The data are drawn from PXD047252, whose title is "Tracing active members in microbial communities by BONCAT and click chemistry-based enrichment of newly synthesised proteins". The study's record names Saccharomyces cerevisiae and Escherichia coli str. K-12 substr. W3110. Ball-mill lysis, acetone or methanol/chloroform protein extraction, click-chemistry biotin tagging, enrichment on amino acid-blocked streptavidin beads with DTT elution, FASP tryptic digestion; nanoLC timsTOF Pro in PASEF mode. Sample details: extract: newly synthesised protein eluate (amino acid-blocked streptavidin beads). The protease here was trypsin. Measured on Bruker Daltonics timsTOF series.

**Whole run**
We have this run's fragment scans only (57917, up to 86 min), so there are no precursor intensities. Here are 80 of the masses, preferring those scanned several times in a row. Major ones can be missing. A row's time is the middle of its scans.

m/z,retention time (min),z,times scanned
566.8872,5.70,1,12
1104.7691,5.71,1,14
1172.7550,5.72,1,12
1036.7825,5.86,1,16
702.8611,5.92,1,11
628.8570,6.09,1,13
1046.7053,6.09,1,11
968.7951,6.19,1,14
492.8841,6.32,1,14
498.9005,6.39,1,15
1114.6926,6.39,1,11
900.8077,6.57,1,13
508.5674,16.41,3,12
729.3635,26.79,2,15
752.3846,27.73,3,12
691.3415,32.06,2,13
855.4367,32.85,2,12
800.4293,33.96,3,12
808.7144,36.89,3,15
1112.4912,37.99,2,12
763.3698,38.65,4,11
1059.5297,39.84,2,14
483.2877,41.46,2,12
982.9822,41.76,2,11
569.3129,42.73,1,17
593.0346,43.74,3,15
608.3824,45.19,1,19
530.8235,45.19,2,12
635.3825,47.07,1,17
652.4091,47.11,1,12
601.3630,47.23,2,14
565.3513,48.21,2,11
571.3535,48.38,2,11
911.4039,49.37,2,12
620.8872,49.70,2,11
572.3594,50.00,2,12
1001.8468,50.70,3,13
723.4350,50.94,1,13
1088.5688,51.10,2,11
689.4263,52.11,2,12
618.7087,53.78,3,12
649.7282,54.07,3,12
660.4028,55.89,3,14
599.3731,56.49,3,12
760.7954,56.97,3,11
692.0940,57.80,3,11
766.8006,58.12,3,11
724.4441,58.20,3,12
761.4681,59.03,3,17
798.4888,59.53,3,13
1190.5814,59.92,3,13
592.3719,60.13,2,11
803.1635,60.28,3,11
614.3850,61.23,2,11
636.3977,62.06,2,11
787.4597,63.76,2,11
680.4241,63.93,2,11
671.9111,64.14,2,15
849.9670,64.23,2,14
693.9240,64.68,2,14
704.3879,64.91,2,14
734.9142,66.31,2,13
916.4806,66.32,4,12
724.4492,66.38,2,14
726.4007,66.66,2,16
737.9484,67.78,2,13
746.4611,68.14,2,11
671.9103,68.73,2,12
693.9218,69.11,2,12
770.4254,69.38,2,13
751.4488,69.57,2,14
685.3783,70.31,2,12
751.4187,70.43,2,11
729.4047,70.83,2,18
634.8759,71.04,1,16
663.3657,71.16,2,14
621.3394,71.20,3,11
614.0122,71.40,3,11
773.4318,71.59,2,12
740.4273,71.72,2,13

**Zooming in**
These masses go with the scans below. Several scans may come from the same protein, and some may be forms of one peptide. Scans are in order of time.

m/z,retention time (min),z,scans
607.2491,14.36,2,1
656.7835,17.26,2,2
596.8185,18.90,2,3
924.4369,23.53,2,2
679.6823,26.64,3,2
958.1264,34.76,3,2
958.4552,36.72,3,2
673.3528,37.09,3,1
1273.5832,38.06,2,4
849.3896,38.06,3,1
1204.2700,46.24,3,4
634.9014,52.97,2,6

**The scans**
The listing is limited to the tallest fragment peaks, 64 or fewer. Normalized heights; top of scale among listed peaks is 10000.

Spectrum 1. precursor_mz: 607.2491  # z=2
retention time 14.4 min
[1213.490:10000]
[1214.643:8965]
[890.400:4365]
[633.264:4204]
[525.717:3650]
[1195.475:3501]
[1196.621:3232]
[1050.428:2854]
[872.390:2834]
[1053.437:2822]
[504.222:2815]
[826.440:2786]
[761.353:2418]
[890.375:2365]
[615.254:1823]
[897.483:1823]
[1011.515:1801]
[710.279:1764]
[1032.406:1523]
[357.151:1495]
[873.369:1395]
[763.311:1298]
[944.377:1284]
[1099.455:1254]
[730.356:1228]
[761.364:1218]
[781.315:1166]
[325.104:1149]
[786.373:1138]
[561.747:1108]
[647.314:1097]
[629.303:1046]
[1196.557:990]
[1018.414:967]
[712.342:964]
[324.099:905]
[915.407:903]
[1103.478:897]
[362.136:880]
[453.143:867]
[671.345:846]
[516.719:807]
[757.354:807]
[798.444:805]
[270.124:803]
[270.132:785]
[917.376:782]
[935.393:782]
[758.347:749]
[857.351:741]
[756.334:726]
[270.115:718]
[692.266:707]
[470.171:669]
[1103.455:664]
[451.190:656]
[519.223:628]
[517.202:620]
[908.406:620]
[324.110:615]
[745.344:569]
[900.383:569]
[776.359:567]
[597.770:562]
Suggested sequence: YC[+57.0215]EKEFSHN, probability 0.99
From: Aspartate carbamoyltransferase regulatory chain (pyrI, P0A7F5)
Peak labels: 270.124 y2 | 357.151 y3 | 504.222 y4 | 633.264 y5 | 761.353 y6 | 890.400 y7 | 1050.428 y8 | 525.717 y8²⁺ | 324.099 b2 | 453.143 b3 | 710.279 b5 | 857.351 b6 | 944.377 b7 | 615.254 y5-H2O | 872.390 y7-H2O | 873.369 y7-NH3 | 1032.406 y8-H2O | 516.719 y8-H2O²⁺ | 517.202 y8-NH3²⁺ | 692.266 b5-H2O | 1213.490 p

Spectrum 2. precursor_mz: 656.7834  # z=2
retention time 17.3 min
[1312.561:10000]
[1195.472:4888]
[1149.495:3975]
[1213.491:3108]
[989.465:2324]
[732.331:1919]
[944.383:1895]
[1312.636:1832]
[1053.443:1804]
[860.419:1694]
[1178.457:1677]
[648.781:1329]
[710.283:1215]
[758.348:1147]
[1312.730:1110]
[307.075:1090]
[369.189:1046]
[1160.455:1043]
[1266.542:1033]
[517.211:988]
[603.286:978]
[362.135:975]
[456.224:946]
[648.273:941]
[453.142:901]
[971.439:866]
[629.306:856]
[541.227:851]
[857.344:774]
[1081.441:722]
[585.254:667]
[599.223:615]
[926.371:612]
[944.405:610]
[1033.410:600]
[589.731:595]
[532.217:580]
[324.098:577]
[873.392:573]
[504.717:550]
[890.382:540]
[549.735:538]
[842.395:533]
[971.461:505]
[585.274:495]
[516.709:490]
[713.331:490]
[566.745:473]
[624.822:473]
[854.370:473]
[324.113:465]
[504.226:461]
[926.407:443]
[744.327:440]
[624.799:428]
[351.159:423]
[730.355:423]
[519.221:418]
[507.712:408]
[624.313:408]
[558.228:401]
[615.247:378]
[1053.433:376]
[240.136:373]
Compared with scan 1, this peptide measures about 99.07 Da heavier. Shared peaks include that scan's b2, b3, b5, b6 and b7. Shifted by that mass: scan 1's y2 to 369.189 (y3 here), y3 to 456.224 (y4 here), y4 to 603.286 (y5 here), y5 to 732.331 (y6 here), y6 to 860.419 (y7 here).
Suggested sequence: YC[+57.0215]EKEFSHNV, probability 0.99
From: Aspartate carbamoyltransferase regulatory chain (pyrI, P0A7F5)
Peak labels: 369.189 y3 | 456.224 y4 | 603.286 y5 | 732.331 y6 | 860.419 y7 | 989.465 y8 | 1149.495 y9 | 324.098 b2 | 453.142 b3 | 710.283 b5 | 857.344 b6 | 944.383 b7 | 1081.441 b8 | 541.227 b8²⁺ | 1195.472 b9 | 585.274 y5-H2O | 971.461 y8-H2O | 566.745 y9-NH3²⁺ | 926.371 b7-H2O | 532.217 b8-H2O²⁺ | 1178.457 b9-NH3 | 589.731 b9-NH3²⁺ | 1053.443 a8 | 648.273 p-NH3²⁺ | 1312.561 p

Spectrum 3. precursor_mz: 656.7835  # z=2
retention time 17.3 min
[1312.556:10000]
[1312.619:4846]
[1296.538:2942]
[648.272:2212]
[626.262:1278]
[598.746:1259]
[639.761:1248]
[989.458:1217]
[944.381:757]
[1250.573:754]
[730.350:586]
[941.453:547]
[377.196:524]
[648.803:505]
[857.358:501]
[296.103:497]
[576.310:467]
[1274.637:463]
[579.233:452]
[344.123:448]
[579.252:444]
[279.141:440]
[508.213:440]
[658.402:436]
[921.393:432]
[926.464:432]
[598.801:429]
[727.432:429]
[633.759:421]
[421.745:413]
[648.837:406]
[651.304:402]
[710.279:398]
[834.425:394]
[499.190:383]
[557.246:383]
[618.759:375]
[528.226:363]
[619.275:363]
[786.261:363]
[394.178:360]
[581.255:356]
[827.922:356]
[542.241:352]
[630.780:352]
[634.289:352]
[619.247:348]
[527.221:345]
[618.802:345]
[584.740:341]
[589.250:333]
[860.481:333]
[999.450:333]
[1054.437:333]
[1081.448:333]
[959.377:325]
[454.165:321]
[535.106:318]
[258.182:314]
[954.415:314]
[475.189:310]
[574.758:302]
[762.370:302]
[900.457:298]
The same precursor as scan 2 and at about the same time. The peaks in common include that scan's b5, b6, b7, b8 and y8.
Suggested sequence: YC[+57.0215]EKEFSHNV, probability 0.65
From: Aspartate carbamoyltransferase regulatory chain (pyrI, P0A7F5), if the peptide is right
Peak labels: 989.458 y8 | 710.279 b5 | 857.358 b6 | 944.381 b7 | 1081.448 b8 | 589.250 b9-H2O²⁺ | 296.103 a2 | 648.272 p-NH3²⁺ | 1312.556 p

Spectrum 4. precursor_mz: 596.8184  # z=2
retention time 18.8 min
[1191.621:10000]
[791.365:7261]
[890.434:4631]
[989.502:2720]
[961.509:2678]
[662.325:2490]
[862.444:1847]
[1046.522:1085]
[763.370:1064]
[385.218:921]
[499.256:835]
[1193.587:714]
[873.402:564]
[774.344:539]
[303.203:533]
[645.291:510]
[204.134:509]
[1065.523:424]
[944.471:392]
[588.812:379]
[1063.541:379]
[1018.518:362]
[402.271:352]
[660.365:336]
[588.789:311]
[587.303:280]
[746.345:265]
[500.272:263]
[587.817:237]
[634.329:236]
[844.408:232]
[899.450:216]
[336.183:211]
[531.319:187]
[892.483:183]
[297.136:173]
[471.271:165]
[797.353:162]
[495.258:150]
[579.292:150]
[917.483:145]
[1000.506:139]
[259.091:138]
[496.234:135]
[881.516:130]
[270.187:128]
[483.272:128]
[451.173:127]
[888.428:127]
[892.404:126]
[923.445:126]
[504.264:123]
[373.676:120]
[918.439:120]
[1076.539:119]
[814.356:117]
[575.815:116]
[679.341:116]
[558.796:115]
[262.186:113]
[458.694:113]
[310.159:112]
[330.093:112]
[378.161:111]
Suggested sequence: RIDNYEVVGK, probability 0.99
From: Aspartate carbamoyltransferase regulatory chain (pyrI, P0A7F5)
Peak labels: 204.134 y2 | 303.203 y3 | 402.271 y4 | 531.319 y5 | 923.445 y8 | 385.218 b3 | 499.256 b4 | 662.325 b5 | 791.365 b6 | 890.434 b7 | 989.502 b8 | 495.258 b8²⁺ | 1046.522 b9 | 1018.518 y9-H2O | 645.291 b5-NH3 | 774.344 b6-NH3 | 873.402 b7-NH3 | 634.329 a5 | 763.370 a6 | 862.444 a7 | 961.509 a8 | 587.817 p-H2O²⁺

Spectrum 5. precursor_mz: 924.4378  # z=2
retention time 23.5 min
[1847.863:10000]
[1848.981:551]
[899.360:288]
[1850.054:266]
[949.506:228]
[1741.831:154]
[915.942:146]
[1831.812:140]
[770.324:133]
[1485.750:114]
Suggested sequence: SNC[+57.0215]ISHAEPVSSSFAVR, probability 0.60
From: Aspartate carbamoyltransferase regulatory chain (pyrI, P0A7F5), if the peptide is right
Peak labels: 949.506 y9 | 770.324 b7 | 899.360 b8 | 915.942 p-NH3²⁺ | 1847.863 p

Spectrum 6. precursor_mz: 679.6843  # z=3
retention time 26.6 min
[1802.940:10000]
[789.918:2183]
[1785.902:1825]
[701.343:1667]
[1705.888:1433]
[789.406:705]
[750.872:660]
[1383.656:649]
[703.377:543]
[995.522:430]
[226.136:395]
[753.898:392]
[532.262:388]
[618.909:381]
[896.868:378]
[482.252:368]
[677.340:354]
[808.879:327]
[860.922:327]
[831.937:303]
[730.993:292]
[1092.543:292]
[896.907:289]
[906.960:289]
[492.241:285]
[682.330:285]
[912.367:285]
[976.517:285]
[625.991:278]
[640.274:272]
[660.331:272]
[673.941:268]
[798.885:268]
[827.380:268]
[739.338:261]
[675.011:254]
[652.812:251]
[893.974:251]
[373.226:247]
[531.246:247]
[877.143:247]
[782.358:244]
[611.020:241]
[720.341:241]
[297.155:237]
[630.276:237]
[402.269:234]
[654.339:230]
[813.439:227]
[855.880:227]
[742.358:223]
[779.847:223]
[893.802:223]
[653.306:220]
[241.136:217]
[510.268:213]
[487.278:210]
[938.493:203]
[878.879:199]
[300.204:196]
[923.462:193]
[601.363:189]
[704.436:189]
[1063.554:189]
Suggested sequence: YAPQATVNRIDNYEVVGK, probability 0.85
From: Aspartate carbamoyltransferase regulatory chain (pyrI, P0A7F5)
Peak labels: 402.269 y4 | 923.462 y8 | 703.377 y12²⁺ | 753.898 y13²⁺ | 789.406 y14²⁺ | 1705.888 y15 | 1802.940 y16 | 531.246 b5 | 677.340 y6-NH3 | 1785.902 y16-NH3 | 297.155 int(APQ)

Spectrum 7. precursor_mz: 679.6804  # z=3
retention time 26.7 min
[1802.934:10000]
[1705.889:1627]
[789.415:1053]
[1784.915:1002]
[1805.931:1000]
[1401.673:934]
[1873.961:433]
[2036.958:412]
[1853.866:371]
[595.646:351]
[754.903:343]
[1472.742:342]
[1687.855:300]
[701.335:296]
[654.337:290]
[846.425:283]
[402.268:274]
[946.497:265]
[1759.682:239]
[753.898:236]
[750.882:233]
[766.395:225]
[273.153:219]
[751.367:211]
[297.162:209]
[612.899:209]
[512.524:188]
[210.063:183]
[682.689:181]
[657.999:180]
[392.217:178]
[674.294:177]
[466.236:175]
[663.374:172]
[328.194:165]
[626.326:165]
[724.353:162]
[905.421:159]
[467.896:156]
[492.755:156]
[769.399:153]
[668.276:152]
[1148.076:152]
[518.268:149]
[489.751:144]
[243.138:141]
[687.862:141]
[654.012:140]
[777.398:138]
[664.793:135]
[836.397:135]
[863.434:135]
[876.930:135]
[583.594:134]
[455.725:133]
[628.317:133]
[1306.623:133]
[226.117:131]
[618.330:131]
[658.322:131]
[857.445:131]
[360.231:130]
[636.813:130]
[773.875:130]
The same precursor as scan 6 and at about the same time. Shared peaks include that scan's y4, y13²⁺, y14²⁺, y15 and y16.
Suggested sequence: YAPQATVNRIDNYEVVGK, probability 0.70
From: Aspartate carbamoyltransferase regulatory chain (pyrI, P0A7F5), if the peptide is right
Peak labels: 402.268 y4 | 753.898 y13²⁺ | 789.415 y14²⁺ | 1705.889 y15 | 1802.934 y16 | 1873.961 y17 | 905.421 y8-H2O | 1687.855 y15-H2O | 1784.915 y16-H2O | 492.755 b9-NH3²⁺ | 226.117 int(PQ)

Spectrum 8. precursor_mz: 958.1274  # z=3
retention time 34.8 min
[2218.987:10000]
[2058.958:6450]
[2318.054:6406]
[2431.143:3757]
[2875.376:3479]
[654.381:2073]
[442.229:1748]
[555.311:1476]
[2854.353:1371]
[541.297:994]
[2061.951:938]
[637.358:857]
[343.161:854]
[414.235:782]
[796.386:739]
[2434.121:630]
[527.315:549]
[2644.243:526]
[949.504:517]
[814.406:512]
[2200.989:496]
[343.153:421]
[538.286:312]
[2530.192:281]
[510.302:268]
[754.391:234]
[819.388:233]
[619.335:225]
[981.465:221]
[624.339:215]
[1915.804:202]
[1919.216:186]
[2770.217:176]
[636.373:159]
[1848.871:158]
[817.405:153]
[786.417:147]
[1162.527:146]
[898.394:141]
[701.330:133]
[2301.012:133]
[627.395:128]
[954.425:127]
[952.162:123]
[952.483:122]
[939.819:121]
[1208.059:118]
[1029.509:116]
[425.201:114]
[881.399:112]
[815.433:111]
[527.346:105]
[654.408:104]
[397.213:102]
Suggested sequence: IDNVLVC[+57.0215]PNSNC[+57.0215]ISHAEPVSSSFAVR, probability 0.90
From: Aspartate carbamoyltransferase regulatory chain (pyrI, P0A7F5)
Peak labels: 949.504 y9 | 981.465 y18²⁺ | 2058.958 y19 | 2218.987 y20 | 2318.054 y21 | 2431.143 y22 | 2530.192 y23 | 2644.243 y24 | 343.161 b3 | 442.229 b4 | 555.311 b5 | 654.381 b6 | 814.406 b7 | 2200.989 y20-H2O | 2301.012 y21-NH3 | 425.201 b4-NH3 | 538.286 b5-NH3 | 636.373 b6-H2O | 637.358 b6-NH3 | 414.235 a4 | 527.315 a5 | 786.417 a7

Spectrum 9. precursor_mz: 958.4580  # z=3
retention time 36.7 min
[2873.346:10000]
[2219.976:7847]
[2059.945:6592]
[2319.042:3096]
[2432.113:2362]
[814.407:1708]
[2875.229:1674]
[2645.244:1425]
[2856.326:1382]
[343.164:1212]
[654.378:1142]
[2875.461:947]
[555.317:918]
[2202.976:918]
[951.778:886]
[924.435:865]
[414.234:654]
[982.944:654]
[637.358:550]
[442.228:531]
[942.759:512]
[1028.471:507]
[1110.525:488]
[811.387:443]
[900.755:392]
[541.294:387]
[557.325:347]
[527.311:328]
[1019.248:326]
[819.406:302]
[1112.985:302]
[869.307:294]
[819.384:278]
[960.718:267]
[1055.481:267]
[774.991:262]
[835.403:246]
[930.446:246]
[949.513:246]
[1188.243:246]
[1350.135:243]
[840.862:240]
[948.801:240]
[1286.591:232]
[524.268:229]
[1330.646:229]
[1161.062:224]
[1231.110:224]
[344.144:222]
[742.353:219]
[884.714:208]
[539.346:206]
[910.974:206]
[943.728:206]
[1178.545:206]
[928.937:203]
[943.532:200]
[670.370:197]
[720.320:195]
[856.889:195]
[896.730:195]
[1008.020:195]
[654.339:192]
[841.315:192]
Relative to scan 8, this peptide measures about 0.99 Da heavier. Recurring here: scan 8's b3, b4, b5, b6, b7 and y9. Shifted by that mass: scan 8's y19 to 2059.945, y20 to 2219.976, y21 to 2319.042, y22 to 2432.113, y24 to 2645.244.
Suggested sequence: IDNVLVC[+57.0215]PN[+0.9840]SNC[+57.0215]ISHAEPVSSSFAVR, probability 0.85
From: Aspartate carbamoyltransferase regulatory chain (pyrI, P0A7F5)
Peak labels: 949.513 y9 | 924.435 y17²⁺ | 2059.945 y19 | 2219.976 y20 | 2319.042 y21 | 2432.113 y22 | 2645.244 y24 | 343.164 b3 | 442.228 b4 | 555.317 b5 | 654.378 b6 | 814.407 b7 | 1350.135 b25²⁺ | 2202.976 y20-NH3 | 637.358 b6-NH3 | 414.234 a4 | 2873.346 p

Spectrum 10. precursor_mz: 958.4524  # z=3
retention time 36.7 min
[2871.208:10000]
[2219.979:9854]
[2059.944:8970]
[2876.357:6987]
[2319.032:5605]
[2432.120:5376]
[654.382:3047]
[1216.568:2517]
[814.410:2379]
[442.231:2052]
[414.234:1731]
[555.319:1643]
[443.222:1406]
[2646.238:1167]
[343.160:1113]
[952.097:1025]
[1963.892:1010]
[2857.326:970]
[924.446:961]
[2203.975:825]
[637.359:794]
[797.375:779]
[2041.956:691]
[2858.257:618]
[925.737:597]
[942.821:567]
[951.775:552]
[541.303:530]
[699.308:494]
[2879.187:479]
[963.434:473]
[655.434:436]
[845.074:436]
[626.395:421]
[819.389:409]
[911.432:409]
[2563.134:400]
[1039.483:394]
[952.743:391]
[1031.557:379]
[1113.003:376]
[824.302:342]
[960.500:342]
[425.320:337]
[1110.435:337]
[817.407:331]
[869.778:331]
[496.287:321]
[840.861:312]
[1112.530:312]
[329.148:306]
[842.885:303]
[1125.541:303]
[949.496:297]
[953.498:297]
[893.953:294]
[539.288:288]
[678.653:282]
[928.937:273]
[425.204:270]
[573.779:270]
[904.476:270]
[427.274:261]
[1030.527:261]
The same precursor as scan 9 and at about the same time. The peaks in common include scan 9's b6, b7, y9, y17²⁺, y19, y20, y21 and y22.
Suggested sequence: IDNVLVC[+57.0215]PN[+0.9840]SNC[+57.0215]ISHAEPVSSSFAVR, probability 0.60; or IDNVLVC[+57.0215]PNSN[+0.9840]C[+57.0215]ISHAEPVSSSFAVR, probability 0.20
From: Aspartate carbamoyltransferase regulatory chain (pyrI, P0A7F5)
Peak labels (first sequence): 949.496 y9 | 924.446 y17²⁺ | 2059.944 y19 | 2219.979 y20 | 2319.032 y21 | 2432.120 y22 | 1216.568 y22²⁺ | 343.160 b3 | 442.231 b4 | 555.319 b5 | 654.382 b6 | 814.410 b7 | 2041.956 y19-H2O | 425.204 b4-NH3 | 637.359 b6-NH3 | 797.375 b7-NH3 | 414.234 a4

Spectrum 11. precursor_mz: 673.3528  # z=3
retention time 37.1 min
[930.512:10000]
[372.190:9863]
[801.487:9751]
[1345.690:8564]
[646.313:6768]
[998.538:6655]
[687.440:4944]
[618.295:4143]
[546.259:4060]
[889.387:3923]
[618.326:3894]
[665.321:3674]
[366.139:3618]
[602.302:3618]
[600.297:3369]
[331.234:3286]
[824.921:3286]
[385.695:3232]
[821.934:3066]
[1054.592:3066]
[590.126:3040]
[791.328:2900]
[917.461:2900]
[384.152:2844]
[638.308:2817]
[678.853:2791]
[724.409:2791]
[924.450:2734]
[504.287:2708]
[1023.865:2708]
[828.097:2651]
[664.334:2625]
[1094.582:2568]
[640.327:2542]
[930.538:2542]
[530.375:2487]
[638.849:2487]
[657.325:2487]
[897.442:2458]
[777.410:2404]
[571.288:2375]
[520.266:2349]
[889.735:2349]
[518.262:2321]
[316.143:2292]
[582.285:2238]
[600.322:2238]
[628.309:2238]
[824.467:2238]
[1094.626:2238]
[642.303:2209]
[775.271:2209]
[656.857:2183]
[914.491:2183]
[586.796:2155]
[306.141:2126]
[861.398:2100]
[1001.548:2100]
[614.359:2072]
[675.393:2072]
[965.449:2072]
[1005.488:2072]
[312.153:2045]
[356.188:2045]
Suggested sequence: no confident match

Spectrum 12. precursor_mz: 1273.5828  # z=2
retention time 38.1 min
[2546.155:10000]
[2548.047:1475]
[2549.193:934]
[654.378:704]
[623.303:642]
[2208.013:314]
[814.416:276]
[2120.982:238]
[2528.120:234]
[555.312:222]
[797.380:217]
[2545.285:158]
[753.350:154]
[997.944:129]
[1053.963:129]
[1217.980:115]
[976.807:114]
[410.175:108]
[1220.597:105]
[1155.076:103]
Against scan 8, the neutral mass is about 326.21 Da lighter. The peaks in common include scan 8's b5, b6 and b7. Moved by the same mass: that scan's y9 to 623.303 (y6 here).
Suggested sequence: IDNVLVC[+57.0215]PNSNC[+57.0215]ISHAEPVSSSF, probability 0.60
From: Aspartate carbamoyltransferase regulatory chain (pyrI, P0A7F5), if the peptide is right
Peak labels: 623.303 y6 | 555.312 b5 | 654.378 b6 | 814.416 b7 | 797.380 b7-NH3 | 2546.155 p

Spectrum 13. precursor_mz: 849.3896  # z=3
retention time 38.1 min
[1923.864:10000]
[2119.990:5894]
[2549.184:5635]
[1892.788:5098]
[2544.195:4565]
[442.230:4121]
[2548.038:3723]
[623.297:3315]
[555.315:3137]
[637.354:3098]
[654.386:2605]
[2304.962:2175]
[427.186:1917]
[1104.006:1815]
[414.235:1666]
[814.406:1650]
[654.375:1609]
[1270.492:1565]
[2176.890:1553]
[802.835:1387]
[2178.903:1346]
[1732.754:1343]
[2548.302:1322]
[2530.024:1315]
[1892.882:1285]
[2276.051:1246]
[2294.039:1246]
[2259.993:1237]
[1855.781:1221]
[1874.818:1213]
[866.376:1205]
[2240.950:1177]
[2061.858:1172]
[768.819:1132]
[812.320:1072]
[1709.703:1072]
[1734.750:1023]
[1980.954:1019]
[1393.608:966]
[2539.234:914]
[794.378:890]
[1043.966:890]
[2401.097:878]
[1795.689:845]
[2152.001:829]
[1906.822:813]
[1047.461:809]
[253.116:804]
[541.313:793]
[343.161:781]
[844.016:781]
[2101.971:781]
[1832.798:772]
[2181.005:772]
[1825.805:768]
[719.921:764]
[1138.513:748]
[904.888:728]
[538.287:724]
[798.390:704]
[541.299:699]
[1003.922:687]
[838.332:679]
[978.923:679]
Compared with scan 8, the neutral mass is about 326.21 Da lighter. Shared peaks include scan 8's b3, b4, b5, b6 and b7. Moved by the same mass: scan 8's y9 to 623.297 (y6 here), y19 to 1732.754 (y16 here), y20 to 1892.788 (y17 here).
Suggested sequence: IDNVLVC[+57.0215]PNSNC[+57.0215]ISHAEPVSSSF, probability 0.90
From: Aspartate carbamoyltransferase regulatory chain (pyrI, P0A7F5)
Peak labels: 253.116 y2 | 427.186 y4 | 623.297 y6 | 1047.461 y10 | 1732.754 y16 | 1892.788 y17 | 343.161 b3 | 442.230 b4 | 555.315 b5 | 654.386 b6 | 814.406 b7 | 1923.864 b17 | 2119.990 b19 | 1104.006 b20²⁺ | 2294.039 b21 | 1043.966 y19-H2O²⁺ | 538.287 b5-NH3 | 637.354 b6-NH3 | 1906.822 b17-NH3 | 2101.971 b19-H2O | 2276.051 b21-H2O | 1138.513 b21-H2O²⁺ | 414.235 a4

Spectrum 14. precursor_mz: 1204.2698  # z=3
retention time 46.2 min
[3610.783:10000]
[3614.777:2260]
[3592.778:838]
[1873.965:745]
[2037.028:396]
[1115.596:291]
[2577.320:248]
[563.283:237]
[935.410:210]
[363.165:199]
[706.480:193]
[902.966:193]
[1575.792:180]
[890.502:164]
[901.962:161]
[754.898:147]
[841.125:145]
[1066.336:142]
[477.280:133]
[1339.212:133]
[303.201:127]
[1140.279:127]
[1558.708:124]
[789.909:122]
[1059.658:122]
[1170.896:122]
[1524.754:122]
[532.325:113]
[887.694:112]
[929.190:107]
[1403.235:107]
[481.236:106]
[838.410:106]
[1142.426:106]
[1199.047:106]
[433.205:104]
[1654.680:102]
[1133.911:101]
Suggested sequence: NTFLSEDQVDQLALYAPQATVNRIDNYEVVGK, probability 0.90
From: Aspartate carbamoyltransferase regulatory chain (pyrI, P0A7F5)
Peak labels: 303.201 y3 | 901.962 y16²⁺ | 1873.965 y17 | 2037.028 y18 | 2577.320 y23 | 1524.754 y27²⁺ | 363.165 b3 | 563.283 b5 | 935.410 b8 | 3610.783 p

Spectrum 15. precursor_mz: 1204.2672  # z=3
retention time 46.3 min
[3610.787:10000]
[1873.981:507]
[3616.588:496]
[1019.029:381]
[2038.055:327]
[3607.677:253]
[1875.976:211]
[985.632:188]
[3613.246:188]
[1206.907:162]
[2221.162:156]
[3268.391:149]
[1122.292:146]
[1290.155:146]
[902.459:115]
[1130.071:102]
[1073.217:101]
Suggested sequence: NTFLSEDQVDQLALYAPQATVNRIDNYEVVGK, probability 0.60
From: Aspartate carbamoyltransferase regulatory chain (pyrI, P0A7F5), if the peptide is right
Peak labels: 1873.981 y17 | 1019.029 y18²⁺ | 2221.162 y20 | 3610.787 p

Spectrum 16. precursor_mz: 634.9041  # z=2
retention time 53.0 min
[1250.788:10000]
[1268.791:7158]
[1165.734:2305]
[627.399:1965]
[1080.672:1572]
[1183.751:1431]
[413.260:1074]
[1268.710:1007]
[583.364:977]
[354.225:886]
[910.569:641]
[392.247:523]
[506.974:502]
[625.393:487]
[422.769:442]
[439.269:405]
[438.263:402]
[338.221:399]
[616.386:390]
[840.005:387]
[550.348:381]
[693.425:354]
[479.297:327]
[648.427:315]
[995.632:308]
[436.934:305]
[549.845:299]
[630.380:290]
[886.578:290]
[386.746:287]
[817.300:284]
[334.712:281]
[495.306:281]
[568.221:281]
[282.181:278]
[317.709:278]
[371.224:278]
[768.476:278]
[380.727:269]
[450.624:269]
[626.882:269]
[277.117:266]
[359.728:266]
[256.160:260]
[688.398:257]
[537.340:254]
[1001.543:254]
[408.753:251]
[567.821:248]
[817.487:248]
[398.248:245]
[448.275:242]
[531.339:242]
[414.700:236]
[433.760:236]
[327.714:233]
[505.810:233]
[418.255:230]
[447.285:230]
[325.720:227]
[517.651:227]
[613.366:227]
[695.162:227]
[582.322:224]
Suggested sequence: none found

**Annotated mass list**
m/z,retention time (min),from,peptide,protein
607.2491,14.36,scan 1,YC[+57.0215]EKEFSHN,pyrI
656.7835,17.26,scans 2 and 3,YC[+57.0215]EKEFSHNV,pyrI
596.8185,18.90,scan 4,RIDNYEVVGK,pyrI
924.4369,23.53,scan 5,SNC[+57.0215]ISHAEPVSSSFAVR (uncertain),"pyrI, if the peptide is right"
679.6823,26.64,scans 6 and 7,YAPQATVNRIDNYEVVGK,pyrI
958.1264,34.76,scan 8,IDNVLVC[+57.0215]PNSNC[+57.0215]ISHAEPVSSSFAVR,pyrI
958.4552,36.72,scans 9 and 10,IDNVLVC[+57.0215]PN[+0.9840]SNC[+57.0215]ISHAEPVSSSFAVR,pyrI
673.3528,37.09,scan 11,no label,-
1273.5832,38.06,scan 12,IDNVLVC[+57.0215]PNSNC[+57.0215]ISHAEPVSSSF (uncertain),"pyrI, if the peptide is right"
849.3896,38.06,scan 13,IDNVLVC[+57.0215]PNSNC[+57.0215]ISHAEPVSSSF,pyrI
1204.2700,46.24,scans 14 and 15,NTFLSEDQVDQLALYAPQATVNRIDNYEVVGK,pyrI
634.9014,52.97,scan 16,no label,-

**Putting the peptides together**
- Scans 1, 2, 4, 6, 8, 9, 10, 13 and 14: 7 peptides of Aspartate carbamoyltransferase regulatory chain (pyrI, P0A7F5). These scans cover residues 63-94, 103-128 and 140-149 of its 153 residues. Scans 3, 5, 7, 12 and 15 may belong here too.